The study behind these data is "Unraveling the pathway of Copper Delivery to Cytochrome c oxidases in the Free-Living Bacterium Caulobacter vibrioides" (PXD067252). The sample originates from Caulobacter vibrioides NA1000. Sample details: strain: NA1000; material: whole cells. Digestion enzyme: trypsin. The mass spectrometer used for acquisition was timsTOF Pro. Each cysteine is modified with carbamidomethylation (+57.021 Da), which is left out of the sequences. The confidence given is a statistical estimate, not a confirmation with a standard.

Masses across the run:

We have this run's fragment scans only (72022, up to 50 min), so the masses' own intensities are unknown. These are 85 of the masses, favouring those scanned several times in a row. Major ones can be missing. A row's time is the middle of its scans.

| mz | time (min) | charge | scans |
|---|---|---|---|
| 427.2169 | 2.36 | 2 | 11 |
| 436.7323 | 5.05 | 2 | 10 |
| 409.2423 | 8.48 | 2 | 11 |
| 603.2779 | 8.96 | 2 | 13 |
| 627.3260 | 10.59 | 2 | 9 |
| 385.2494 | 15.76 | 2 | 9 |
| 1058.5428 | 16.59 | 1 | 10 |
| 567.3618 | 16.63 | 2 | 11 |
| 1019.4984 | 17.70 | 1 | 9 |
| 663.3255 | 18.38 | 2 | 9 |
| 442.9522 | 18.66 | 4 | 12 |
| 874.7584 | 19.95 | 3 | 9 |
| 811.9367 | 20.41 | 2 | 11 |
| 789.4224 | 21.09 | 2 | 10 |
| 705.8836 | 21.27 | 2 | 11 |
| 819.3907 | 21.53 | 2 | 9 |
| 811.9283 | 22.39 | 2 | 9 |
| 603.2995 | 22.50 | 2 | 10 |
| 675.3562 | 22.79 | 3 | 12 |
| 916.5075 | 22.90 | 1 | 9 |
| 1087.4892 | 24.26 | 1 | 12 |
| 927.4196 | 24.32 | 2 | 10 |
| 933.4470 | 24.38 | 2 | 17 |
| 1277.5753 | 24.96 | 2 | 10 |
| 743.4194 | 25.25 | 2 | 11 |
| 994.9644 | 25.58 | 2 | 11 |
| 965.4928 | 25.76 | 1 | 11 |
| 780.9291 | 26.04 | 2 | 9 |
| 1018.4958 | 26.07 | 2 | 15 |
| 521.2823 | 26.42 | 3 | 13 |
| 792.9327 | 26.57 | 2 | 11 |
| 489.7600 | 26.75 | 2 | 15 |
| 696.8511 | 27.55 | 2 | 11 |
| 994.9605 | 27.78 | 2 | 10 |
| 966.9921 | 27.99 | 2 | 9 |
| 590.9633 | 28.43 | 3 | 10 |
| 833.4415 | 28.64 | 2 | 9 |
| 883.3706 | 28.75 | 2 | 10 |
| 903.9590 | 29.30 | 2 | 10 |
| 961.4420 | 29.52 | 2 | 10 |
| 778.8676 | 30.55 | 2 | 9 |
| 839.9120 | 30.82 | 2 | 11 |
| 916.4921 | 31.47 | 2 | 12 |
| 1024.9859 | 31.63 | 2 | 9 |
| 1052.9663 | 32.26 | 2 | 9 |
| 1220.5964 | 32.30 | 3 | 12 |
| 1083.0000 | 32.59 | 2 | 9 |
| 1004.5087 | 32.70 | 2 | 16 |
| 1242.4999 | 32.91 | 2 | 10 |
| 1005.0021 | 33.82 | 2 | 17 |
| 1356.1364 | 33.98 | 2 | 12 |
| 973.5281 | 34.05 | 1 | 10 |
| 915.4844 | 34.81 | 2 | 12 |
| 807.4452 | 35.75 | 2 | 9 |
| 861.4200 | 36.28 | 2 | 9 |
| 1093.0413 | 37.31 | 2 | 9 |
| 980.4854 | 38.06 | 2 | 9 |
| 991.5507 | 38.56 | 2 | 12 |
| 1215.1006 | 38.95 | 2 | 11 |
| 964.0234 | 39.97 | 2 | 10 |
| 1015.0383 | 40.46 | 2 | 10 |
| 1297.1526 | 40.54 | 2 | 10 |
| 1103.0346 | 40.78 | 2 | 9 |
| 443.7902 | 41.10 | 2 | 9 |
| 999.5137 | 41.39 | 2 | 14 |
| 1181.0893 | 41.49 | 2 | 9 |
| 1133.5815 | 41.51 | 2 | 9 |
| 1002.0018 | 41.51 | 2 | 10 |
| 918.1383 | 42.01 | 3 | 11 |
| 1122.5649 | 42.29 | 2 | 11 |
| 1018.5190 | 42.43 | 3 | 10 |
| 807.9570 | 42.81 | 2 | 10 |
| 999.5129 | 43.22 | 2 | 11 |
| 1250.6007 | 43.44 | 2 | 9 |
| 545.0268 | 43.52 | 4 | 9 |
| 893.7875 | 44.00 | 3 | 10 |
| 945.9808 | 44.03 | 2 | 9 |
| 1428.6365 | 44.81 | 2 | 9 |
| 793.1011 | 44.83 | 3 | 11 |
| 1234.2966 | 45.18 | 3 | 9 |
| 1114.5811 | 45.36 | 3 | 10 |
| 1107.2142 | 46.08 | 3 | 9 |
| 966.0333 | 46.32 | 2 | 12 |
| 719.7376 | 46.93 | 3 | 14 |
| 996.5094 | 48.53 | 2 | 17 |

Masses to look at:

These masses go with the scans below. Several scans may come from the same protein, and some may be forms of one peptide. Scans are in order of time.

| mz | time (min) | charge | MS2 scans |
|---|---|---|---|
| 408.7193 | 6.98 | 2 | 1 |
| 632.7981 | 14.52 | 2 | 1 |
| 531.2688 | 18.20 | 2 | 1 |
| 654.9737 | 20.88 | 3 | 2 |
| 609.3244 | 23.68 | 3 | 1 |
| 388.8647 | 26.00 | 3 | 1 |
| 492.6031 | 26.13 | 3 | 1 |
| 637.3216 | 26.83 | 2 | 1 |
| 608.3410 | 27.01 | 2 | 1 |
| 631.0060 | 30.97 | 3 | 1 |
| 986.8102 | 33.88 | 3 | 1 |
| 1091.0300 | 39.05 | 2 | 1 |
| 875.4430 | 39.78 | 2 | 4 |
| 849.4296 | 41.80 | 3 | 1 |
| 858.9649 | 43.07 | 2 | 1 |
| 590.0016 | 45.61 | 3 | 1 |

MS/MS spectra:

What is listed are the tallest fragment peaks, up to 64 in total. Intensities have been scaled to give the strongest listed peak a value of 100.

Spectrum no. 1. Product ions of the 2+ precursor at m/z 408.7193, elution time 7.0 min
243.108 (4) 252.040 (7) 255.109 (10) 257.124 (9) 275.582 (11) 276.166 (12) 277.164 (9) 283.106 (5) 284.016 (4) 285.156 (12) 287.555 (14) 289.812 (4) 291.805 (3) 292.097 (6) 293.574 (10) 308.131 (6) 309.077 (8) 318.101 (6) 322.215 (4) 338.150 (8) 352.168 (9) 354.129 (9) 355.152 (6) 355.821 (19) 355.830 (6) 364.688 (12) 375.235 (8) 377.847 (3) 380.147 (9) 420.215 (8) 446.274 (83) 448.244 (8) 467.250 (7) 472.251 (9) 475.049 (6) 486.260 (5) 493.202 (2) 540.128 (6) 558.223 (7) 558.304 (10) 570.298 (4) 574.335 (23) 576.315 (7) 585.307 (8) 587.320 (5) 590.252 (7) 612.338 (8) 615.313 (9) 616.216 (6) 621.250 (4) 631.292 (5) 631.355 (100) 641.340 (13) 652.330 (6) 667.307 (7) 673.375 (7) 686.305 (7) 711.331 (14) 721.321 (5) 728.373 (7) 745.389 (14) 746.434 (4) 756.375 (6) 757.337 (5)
Sequence: ANGQAVTR
ID confidence: firm
Also possible: none found
Source protein: Methane oxygenase, PmoA family (CCNA_01600, A0A0H3C711)
Peak labels:
mz,ion
243.108,b3
257.124,internal GQA
276.166,y2
364.688,y7-NH3++
375.235,y3
446.274,y4
574.335,y5
631.355,y6
728.373,y7-NH3
745.389,y7

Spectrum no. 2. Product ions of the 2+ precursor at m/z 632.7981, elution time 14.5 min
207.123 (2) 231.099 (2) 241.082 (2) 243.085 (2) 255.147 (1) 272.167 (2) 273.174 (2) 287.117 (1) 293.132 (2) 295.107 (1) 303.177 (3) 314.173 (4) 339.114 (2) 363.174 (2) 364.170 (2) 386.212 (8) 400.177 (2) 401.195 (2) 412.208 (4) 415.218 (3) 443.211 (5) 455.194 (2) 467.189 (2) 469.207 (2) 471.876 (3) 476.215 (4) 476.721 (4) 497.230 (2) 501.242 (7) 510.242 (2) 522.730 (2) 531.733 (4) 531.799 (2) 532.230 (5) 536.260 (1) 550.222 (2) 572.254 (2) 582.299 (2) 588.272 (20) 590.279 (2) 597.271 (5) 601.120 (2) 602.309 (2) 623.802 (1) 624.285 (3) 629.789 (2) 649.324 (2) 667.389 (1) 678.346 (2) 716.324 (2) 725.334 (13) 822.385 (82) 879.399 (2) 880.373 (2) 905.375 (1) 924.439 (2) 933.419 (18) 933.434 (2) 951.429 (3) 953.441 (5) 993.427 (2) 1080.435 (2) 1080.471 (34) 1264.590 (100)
Sequence: no reliable match

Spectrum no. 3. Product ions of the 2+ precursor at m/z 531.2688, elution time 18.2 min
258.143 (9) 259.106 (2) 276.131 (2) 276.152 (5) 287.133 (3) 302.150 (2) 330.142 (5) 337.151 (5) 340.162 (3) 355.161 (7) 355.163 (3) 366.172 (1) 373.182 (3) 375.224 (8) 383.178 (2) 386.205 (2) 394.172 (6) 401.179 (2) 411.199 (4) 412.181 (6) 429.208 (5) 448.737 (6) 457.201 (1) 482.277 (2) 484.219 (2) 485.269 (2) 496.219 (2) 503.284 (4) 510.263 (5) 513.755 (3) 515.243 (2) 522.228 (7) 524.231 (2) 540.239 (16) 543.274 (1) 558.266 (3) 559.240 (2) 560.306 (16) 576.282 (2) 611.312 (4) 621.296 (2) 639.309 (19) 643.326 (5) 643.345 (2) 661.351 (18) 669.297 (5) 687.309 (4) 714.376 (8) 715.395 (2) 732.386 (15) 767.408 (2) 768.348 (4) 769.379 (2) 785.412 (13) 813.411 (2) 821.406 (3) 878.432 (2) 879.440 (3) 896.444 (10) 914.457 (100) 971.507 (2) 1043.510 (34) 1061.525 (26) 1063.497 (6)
Sequence: no confident match

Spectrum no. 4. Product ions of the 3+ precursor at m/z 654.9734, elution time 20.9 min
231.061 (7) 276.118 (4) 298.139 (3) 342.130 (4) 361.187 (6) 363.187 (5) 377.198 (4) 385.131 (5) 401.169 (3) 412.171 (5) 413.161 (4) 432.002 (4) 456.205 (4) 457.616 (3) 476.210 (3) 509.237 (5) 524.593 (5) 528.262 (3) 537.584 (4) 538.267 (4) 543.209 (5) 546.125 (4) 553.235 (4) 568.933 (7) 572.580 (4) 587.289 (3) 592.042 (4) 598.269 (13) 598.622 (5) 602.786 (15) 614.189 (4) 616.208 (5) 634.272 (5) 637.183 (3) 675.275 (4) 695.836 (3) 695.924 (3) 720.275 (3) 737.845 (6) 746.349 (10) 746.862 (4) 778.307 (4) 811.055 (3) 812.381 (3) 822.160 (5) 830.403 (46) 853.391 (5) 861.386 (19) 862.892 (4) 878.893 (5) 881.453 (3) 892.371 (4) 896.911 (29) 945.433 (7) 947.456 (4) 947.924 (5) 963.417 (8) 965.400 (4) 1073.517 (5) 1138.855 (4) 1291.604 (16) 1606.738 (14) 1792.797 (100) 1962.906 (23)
Sequence: AVADDTVSMKDPQ[Deamidated]KDADR
ID confidence: good
Also possible: none found
Source protein: Ubiquinol-cytochrome c reductase iron-sulfur subunit (CCNA_00505, A0A0H3C5K1)
Peak labels:
mz,ion
231.061,internal DD
342.130,internal DPQ[Deamidated]
361.187,y3
401.169,internal VADD
476.210,y4
528.262,y9-H2O++
587.289,y5-NH3
598.269,y16+++
602.786,y10++
695.836,y12++
737.845,y13-NH3++
746.349,y13++
812.381,y7-H2O
830.403,y7
861.386,y15++
896.911,y16++
945.433,y8
1073.517,y9
1291.604,y11
1606.738,y14
1792.797,y16
1962.906,prec

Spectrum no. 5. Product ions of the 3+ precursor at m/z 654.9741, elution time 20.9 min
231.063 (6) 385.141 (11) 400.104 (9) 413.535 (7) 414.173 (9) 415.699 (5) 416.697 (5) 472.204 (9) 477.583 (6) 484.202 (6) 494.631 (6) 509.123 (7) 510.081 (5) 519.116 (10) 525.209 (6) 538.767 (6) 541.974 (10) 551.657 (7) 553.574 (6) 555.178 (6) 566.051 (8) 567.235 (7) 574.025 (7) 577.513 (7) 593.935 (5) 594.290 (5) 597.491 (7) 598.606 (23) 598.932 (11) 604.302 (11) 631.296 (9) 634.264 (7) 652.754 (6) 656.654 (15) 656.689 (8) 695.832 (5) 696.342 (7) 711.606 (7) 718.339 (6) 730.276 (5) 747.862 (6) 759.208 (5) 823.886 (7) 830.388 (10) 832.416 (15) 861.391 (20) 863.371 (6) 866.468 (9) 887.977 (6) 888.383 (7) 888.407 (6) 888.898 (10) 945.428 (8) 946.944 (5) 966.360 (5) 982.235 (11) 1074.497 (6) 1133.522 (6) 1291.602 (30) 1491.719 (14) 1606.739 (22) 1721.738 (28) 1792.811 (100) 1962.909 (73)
Same precursor as scan 4 and at about the same time. The peaks in common include scan 4's y7, y8, y11, y12++, y14, y15++ and y16.
Sequence: AVADDTVSMKDPQ[Deamidated]KDADR
ID confidence: good
Also possible: none found
Source protein: Ubiquinol-cytochrome c reductase iron-sulfur subunit (CCNA_00505, A0A0H3C5K1)
Peak labels:
mz,ion
415.699,y7++
472.204,b5
604.302,y5
631.296,y17+++
695.832,y12++
830.388,y7
861.391,y15++
888.383,y16-NH3++
945.428,y8
1133.522,b11
1291.602,y11
1491.719,y13
1606.739,y14
1721.738,y15
1792.811,y16
1962.909,prec

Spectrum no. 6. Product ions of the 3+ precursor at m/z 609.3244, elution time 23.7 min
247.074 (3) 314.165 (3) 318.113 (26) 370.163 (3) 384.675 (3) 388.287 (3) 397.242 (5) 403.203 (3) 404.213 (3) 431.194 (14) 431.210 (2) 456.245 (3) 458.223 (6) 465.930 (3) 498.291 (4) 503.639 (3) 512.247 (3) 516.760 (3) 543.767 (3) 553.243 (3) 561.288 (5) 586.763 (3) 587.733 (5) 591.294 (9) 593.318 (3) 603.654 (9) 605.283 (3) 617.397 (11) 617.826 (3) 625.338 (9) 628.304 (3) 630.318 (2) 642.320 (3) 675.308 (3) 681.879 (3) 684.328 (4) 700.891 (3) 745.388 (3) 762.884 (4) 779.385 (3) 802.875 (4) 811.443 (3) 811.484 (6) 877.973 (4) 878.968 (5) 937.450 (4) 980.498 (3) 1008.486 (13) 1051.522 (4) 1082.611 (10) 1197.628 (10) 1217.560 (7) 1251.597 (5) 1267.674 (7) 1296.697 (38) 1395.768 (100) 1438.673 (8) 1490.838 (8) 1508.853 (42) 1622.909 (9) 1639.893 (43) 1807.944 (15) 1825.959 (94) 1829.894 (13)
Sequence: ADMIVVDRDGHSAALKK
ID confidence: firm
Also possible: none found
Source protein: 1-acyl-sn-glycerol-3-phosphate acyltransferase (CCNA_02302, A0A0H3CA30)
Peak labels:
mz,ion
247.074,internal DM
318.113,b3
388.287,y3
397.242,y8-H2O++
403.203,a4
431.194,b4
512.247,b5-H2O
603.654,prec-NH3+++
605.283,b11++
617.397,y6
675.308,b13-H2O++
684.328,b13++
811.443,y15-H2O++
811.484,y8
877.973,y16++
1082.611,y10
1197.628,y11
1296.697,y12
1395.768,y13
1438.673,b14
1490.838,y14-H2O
1508.853,y14
1639.893,y15
1825.959,prec

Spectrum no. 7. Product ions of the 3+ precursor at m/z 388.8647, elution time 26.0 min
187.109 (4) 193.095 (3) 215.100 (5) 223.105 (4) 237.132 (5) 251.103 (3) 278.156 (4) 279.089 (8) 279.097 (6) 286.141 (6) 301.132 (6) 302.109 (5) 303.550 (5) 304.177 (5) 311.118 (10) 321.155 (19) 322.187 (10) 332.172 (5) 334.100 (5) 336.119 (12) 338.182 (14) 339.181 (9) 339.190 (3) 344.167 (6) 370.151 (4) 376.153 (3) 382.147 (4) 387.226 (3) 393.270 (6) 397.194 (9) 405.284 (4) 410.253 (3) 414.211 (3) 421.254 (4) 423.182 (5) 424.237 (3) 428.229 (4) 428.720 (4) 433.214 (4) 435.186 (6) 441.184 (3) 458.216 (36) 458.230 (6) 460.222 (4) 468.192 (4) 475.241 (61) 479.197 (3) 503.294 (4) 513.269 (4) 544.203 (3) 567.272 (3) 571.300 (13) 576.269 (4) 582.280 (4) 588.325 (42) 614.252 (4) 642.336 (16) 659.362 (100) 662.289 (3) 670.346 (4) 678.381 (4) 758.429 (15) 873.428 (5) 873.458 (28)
Sequence: AGYDVAIHYR
ID confidence: firm
Also possible: none found
Source protein: SDR pteridine reductase (CCNA_00422, A0A0H3C5D6)
Peak labels:
mz,ion
251.103,internal YD-CO
279.097,internal YD
286.141,internal DVA
301.132,internal HY
321.155,y2-NH3
322.187,internal AIH
336.119,internal GYD
338.182,y2
414.211,internal IHY
421.254,internal VAIH
428.229,y7-H2O++
428.720,y7-NH3++
435.186,internal GYDV
458.216,y3-NH3
475.241,y3
571.300,y4-NH3
588.325,y4
642.336,y5-NH3
659.362,y5
758.429,y6
873.458,y7

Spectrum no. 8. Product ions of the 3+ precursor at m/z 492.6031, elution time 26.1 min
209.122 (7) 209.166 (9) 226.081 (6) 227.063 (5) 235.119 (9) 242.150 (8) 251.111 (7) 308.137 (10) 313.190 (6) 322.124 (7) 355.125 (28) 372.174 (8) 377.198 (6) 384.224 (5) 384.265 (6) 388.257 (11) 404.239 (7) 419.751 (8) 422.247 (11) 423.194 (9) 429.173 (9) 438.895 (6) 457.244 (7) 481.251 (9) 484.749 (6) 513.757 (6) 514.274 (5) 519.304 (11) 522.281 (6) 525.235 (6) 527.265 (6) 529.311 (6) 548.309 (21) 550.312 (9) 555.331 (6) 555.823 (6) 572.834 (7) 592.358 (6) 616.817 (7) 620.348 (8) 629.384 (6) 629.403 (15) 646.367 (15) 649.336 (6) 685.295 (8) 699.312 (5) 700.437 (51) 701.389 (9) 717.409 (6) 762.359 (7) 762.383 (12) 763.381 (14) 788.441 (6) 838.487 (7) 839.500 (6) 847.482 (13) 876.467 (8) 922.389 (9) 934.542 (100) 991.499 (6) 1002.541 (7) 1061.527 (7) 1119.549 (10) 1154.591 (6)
Sequence: GQENIPHAAGLVAAK
ID confidence: good
Also possible: none found
Source protein: 1-acyl-sn-glycerol-3-phosphate acyltransferase (CCNA_02302, A0A0H3CA30)
Peak labels:
mz,ion
242.150,internal AGL
313.190,internal AAGL
388.257,y4
429.173,b4
525.235,b5-NH3
572.834,y12-NH3++
629.403,y7
700.437,y8
934.542,y10

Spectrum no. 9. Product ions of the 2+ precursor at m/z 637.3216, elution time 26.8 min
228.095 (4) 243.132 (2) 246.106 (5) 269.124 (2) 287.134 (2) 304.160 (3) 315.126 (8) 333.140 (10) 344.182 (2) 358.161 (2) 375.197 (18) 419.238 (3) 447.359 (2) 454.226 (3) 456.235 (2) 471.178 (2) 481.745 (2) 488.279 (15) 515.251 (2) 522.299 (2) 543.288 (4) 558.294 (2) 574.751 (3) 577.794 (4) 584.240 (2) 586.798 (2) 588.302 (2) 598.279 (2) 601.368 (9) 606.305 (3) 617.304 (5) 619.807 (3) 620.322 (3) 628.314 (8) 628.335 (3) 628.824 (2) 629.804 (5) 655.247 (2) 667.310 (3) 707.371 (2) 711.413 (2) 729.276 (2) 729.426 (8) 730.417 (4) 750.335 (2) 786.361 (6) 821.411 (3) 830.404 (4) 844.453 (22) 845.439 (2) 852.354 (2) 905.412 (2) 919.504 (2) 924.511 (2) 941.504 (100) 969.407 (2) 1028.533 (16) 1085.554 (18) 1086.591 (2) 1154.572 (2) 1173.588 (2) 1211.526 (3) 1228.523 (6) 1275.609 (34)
Sequence: TSGSPDQLIAER
ID confidence: firm
Also possible: none found
Source protein: DNA-directed DNA polymerase (CCNA_03867, A0A0H3CCP5)
Peak labels:
mz,ion
228.095,b3-H2O
246.106,b3
287.134,y2-NH3
304.160,y2
315.126,b4-H2O
333.140,b4
375.197,y3
454.226,internal PDQL
488.279,y4
543.288,y10++
577.794,y11-H2O++
586.798,y11++
601.368,y5
628.314,prec-H2O++
711.413,y6-H2O
729.426,y6
786.361,b8
844.453,y7
941.504,y8
1028.533,y9
1085.554,y10
1154.572,y11-H2O

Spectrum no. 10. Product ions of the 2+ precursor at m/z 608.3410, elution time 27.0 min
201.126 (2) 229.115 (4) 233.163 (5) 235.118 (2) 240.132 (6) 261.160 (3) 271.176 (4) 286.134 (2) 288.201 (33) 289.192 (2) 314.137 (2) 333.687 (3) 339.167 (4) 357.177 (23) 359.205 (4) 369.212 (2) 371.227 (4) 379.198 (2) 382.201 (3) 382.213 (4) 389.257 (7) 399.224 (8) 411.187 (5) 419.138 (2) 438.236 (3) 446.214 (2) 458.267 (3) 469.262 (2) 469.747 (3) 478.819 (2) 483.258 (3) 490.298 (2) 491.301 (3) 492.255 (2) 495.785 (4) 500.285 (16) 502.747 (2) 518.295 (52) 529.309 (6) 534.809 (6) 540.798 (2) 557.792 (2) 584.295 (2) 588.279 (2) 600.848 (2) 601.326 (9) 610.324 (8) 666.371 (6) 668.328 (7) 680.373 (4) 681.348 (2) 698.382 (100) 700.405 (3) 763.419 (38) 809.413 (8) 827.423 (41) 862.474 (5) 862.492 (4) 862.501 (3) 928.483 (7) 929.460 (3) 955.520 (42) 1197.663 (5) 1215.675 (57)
Sequence: FLKEPTPDIR
ID confidence: firm
Also possible: none found
Source protein: DNA-directed DNA polymerase (CCNA_03867, A0A0H3CCP5)
Peak labels:
mz,ion
233.163,a2
261.160,b2
271.176,y2-NH3
288.201,y2
314.137,internal TPD
371.227,internal LKE
389.257,b3
411.187,internal PTPD
469.262,y8-H2O++
469.747,y8-NH3++
483.258,y4-NH3
500.285,y4
518.295,b4
534.809,y9++
584.295,y5-NH3
601.326,y5
680.373,y6-H2O
681.348,y6-NH3
698.382,y6
809.413,y7-H2O
827.423,y7
928.483,b8
955.520,y8
1215.675,prec

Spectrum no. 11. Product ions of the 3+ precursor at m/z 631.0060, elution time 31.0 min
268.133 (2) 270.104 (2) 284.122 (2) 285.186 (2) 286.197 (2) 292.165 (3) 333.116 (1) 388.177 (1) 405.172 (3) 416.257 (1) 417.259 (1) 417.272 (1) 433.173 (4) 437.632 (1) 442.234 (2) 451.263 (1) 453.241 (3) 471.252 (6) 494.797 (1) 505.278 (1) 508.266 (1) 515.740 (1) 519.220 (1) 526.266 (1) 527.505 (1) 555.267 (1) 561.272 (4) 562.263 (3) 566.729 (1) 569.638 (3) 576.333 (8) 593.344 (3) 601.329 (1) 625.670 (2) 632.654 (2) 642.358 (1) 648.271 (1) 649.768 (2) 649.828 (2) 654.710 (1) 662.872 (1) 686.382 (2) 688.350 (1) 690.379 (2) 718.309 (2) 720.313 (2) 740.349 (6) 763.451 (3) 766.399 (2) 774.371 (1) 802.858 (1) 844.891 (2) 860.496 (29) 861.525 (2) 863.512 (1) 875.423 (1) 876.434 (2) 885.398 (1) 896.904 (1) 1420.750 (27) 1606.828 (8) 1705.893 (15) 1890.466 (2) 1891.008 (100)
Sequence: GKVGEPGDYKPGIAALYR
ID confidence: firm
Also possible: none found
Source protein: 1-acyl-sn-glycerol-3-phosphate acyltransferase (CCNA_02302, A0A0H3CA30)
Peak labels:
mz,ion
284.122,internal GEP
433.173,internal PGDY
451.263,y3
453.241,b5-H2O
471.252,b5
494.797,y9++
505.278,y4-NH3
576.333,y10++
593.344,y5
649.828,b13++
740.349,b8
763.451,y7
766.399,y14-H2O++
860.496,y8
885.398,b9-H2O
1420.750,y13
1606.828,y15
1705.893,y16
1891.008,prec

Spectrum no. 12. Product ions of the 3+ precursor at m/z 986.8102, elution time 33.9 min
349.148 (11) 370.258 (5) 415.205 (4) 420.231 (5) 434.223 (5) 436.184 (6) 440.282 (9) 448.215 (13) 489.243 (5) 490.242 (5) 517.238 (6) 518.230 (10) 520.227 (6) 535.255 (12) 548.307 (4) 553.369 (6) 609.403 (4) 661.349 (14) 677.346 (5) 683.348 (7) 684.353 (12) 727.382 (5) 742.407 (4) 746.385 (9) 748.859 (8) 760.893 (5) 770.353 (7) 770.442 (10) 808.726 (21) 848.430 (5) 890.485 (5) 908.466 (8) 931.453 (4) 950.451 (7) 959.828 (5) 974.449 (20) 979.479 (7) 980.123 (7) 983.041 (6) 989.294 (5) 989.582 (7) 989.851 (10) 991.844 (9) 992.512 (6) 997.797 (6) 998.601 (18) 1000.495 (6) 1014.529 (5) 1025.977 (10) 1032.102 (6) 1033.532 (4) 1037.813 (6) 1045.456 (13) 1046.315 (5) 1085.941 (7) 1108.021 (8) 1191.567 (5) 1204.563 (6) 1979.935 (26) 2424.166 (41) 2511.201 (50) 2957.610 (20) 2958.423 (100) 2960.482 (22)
Sequence: ANYVSPLYAPDGTALTEDKPGDHPHHR
ID confidence: good
Also possible: none found
Source protein: Methane oxygenase, PmoA family (CCNA_01600, A0A0H3C711)
Peak labels:
mz,ion
349.148,b3
448.215,b4
517.238,b5-H2O
518.230,b5-NH3
535.255,b5
683.348,y5
727.382,b7-H2O
908.466,b8
979.479,b9
1025.977,y19++
1191.567,b11
1979.935,y18
2424.166,y22
2511.201,y23
2958.423,prec

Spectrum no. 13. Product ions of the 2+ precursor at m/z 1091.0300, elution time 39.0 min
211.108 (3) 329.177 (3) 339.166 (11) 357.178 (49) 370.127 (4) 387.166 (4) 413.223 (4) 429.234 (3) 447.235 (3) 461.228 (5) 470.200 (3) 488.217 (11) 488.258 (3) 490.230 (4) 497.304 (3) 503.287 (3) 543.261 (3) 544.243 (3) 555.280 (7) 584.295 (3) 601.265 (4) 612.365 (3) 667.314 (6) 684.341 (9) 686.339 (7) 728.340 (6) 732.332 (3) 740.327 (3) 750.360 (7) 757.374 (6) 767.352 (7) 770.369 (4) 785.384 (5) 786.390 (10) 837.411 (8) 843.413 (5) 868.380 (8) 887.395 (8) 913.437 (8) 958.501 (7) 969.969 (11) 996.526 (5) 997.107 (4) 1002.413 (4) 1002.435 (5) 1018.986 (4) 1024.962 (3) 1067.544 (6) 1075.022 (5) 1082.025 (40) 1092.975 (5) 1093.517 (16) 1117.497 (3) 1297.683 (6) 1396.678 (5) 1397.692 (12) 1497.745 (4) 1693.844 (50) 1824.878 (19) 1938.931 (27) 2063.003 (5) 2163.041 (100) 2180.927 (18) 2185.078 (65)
Sequence: ELNMPVTPLALNCGSHWNK
ID confidence: firm
Also possible: none found
Source protein: 1-acyl-sn-glycerol-3-phosphate acyltransferase (CCNA_02302, A0A0H3CA30)
Peak labels:
mz,ion
329.177,a3
339.166,b3-H2O
357.178,b3
447.235,y3
470.200,b4-H2O
488.217,b4
584.295,y4
667.314,b6-NH3
684.341,b6
728.340,y6
785.384,b7
969.969,y17++
1002.413,y8
1082.025,prec-H2O++
1396.678,y12
1497.745,y13
1693.844,y15
1824.878,y16
1938.931,y17

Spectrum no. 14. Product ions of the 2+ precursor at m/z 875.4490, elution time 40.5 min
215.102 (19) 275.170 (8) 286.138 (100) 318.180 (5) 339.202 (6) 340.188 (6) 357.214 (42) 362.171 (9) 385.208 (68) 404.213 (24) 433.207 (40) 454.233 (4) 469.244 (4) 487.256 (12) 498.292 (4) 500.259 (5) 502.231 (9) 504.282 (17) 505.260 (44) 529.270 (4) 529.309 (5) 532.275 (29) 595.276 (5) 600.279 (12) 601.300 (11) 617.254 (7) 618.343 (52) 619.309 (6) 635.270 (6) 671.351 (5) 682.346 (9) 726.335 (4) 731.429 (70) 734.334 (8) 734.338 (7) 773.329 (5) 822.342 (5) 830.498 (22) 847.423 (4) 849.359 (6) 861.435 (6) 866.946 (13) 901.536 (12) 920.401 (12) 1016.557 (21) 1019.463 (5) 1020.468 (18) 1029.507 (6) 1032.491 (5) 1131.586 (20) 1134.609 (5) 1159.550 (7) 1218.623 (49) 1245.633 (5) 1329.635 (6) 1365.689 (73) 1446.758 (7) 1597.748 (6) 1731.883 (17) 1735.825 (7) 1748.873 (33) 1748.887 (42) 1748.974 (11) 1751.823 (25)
Sequence: VDAVFSDDAVILTEAGK
ID confidence: firm
Also possible: none found
Source protein: Methane oxygenase, PmoA family (CCNA_01600, A0A0H3C711)
Peak labels:
mz,ion
215.102,b2
275.170,y3
286.138,b3
318.180,internal AVF
357.214,a4
385.208,b4
404.213,y4
433.207,internal DAVF
487.256,y5-H2O
504.282,a5
505.260,y5
532.275,b5
601.300,b6-H2O
618.343,y6
619.309,b6
731.429,y7
734.334,b7
830.498,y8
849.359,b8
901.536,y9
920.401,b9
1016.557,y10
1019.463,b10
1131.586,y11
1218.623,y12
1245.633,b12
1365.689,y13
1446.758,y14-H2O

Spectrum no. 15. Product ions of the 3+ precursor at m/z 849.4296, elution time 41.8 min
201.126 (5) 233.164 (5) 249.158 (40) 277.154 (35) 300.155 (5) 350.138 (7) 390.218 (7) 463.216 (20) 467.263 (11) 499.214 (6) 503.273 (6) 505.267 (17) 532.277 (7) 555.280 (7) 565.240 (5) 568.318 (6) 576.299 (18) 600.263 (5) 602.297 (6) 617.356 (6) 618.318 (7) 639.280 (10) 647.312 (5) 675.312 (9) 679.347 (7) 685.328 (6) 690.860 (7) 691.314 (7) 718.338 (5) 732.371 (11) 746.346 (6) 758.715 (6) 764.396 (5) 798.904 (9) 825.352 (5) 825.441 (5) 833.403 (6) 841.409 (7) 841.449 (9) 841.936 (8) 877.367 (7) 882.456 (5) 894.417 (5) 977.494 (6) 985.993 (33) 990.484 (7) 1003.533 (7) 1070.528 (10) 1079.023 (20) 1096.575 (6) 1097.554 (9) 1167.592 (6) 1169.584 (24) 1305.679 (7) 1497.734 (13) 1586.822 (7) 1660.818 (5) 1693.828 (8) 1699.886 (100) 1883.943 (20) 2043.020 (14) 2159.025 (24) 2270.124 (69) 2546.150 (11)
Sequence: YLIDASSVTGQMIAVDGGQHLGWK
ID confidence: good
Also possible: none found
Source protein: SDR pteridine reductase (CCNA_00422, A0A0H3C5D6)
Peak labels:
mz,ion
201.126,internal VT
249.158,a2
277.154,b2
300.155,internal IDA
390.218,y3
505.267,b4
576.299,b5
732.371,b7-H2O
798.904,y15++
825.441,y7
882.456,y8
977.494,y19-NH3++
985.993,y19++
1070.528,b21-NH3++
1079.023,b21++
1096.575,y10
1167.592,y11
1883.943,y18
2270.124,y22

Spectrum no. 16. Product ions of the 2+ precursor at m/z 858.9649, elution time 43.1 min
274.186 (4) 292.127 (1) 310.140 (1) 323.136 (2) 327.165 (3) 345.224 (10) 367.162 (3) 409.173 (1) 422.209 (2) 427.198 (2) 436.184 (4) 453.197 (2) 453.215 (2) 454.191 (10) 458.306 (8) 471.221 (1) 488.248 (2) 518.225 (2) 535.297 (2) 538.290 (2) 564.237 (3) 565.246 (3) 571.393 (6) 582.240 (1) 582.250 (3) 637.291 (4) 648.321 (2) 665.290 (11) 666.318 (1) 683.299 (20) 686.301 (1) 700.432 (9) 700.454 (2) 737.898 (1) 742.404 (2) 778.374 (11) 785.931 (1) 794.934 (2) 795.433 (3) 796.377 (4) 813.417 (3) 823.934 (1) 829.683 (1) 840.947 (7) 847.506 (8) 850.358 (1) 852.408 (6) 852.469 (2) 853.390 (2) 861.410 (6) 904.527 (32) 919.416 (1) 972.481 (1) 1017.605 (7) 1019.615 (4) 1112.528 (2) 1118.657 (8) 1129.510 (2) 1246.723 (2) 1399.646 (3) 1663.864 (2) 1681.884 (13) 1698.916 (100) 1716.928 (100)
Sequence: QPTGSQTLGFELLAVR
ID confidence: firm
Also possible: none found
Source protein: PaaI-family thioesterase (CCNA_02188, A0A0H3C978)
Peak labels:
mz,ion
274.186,y2
310.140,b3-NH3
327.165,b3
345.224,y3
367.162,b4-NH3
453.215,b5-H2O
454.191,b5-NH3
458.306,y4
471.221,b5
571.393,y5
582.250,b6-NH3
683.299,b7-NH3
700.432,y6
737.898,y14-NH3++
785.931,y15-H2O++
794.934,y15++
795.433,y15++ iso1
796.377,b8-NH3
813.417,b8
847.506,y7
852.408,b9-H2O
853.390,b9-NH3
904.527,y8
1017.605,y9
1118.657,y10
1129.510,b11-NH3
1246.723,y11
1716.928,prec

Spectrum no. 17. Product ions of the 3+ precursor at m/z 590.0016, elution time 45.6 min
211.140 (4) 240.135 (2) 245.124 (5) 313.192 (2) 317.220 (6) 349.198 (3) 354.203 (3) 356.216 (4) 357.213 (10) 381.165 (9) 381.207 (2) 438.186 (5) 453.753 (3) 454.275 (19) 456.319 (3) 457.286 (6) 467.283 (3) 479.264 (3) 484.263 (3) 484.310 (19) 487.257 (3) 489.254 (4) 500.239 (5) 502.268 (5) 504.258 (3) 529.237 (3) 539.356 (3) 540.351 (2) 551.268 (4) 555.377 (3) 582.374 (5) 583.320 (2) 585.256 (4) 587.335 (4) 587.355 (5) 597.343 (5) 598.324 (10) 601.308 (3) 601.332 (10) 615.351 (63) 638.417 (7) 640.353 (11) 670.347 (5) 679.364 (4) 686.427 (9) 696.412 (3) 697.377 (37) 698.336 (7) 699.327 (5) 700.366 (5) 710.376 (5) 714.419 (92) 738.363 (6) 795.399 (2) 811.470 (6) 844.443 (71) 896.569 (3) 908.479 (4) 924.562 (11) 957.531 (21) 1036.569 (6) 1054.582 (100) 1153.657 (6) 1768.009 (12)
Sequence: KELLMVPLFGWHGLK
ID confidence: firm
Also possible: none found
Source protein: 1-acyl-sn-glycerol-3-phosphate acyltransferase (CCNA_02302, A0A0H3CA30)
Peak labels:
mz,ion
240.135,b2-H2O
317.220,y3
354.203,b3-NH3
356.216,internal ELL
381.165,internal GWH
438.186,internal GWHG
454.275,y4
456.319,a4
457.286,internal LLMV
467.283,b4-NH3
479.264,y8++
484.310,b4
487.257,internal ELLM
504.258,internal LFGW
587.355,a5
597.343,b5-H2O
598.324,b5-NH3
601.308,internal PLFGW
615.351,b5
640.353,y5
686.427,a6
696.412,b6-H2O
697.377,y6
714.419,b6
811.470,b7
844.443,y7
924.562,b8
957.531,y8
1054.582,y9
1153.657,y10

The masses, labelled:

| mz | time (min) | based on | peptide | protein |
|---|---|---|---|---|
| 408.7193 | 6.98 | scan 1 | ANGQAVTR | Methane oxygenase, PmoA family (A0A0H3C711) |
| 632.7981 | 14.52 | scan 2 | no label | - |
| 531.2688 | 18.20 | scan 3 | no label | - |
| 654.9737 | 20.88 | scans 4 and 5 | AVADDTVSMKDPQ[Deamidated]KDADR | Ubiquinol-cytochrome c reductase iron-sulfur subunit (A0A0H3C5K1) |
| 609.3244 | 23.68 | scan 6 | ADMIVVDRDGHSAALKK | 1-acyl-sn-glycerol-3-phosphate acyltransferase (A0A0H3CA30) |
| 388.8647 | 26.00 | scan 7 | AGYDVAIHYR | SDR pteridine reductase (A0A0H3C5D6) |
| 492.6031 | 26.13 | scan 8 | GQENIPHAAGLVAAK | 1-acyl-sn-glycerol-3-phosphate acyltransferase (A0A0H3CA30) |
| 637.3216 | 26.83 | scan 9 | TSGSPDQLIAER | DNA-directed DNA polymerase (A0A0H3CCP5) |
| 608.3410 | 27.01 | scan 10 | FLKEPTPDIR | DNA-directed DNA polymerase (A0A0H3CCP5) |
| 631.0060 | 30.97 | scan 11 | GKVGEPGDYKPGIAALYR | 1-acyl-sn-glycerol-3-phosphate acyltransferase (A0A0H3CA30) |
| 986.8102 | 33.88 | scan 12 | ANYVSPLYAPDGTALTEDKPGDHPHHR | Methane oxygenase, PmoA family (A0A0H3C711) |
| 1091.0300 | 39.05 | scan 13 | ELNMPVTPLALNCGSHWNK | 1-acyl-sn-glycerol-3-phosphate acyltransferase (A0A0H3CA30) |
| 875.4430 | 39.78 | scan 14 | VDAVFSDDAVILTEAGK | Methane oxygenase, PmoA family (A0A0H3C711) |
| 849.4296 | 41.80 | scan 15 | YLIDASSVTGQMIAVDGGQHLGWK | SDR pteridine reductase (A0A0H3C5D6) |
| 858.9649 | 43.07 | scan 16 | QPTGSQTLGFELLAVR | PaaI-family thioesterase (A0A0H3C978) |
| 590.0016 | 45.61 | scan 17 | KELLMVPLFGWHGLK | 1-acyl-sn-glycerol-3-phosphate acyltransferase (A0A0H3CA30) |

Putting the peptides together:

- Scans 1, 12 and 14: 3 peptides of Methane oxygenase, PmoA family (CCNA_01600, A0A0H3C711). These scans cover residues 30-46, 65-91 and 251-258 of its 302 residues.
- Scans 6, 8, 11, 13 and 17: 5 peptides of 1-acyl-sn-glycerol-3-phosphate acyltransferase (CCNA_02302, A0A0H3CA30). These scans cover residues 62-76, 99-130 and 154-190 of its 236 residues.
- Scans 7 and 15: 2 peptides of SDR pteridine reductase (CCNA_00422, A0A0H3C5D6). These scans cover residues 27-36 and 220-243 of its 250 residues.
- Scans 9 and 10: 2 peptides of DNA-directed DNA polymerase (CCNA_03867, A0A0H3CCP5). These scans cover residues 12-21 and 325-336 of its 350 residues.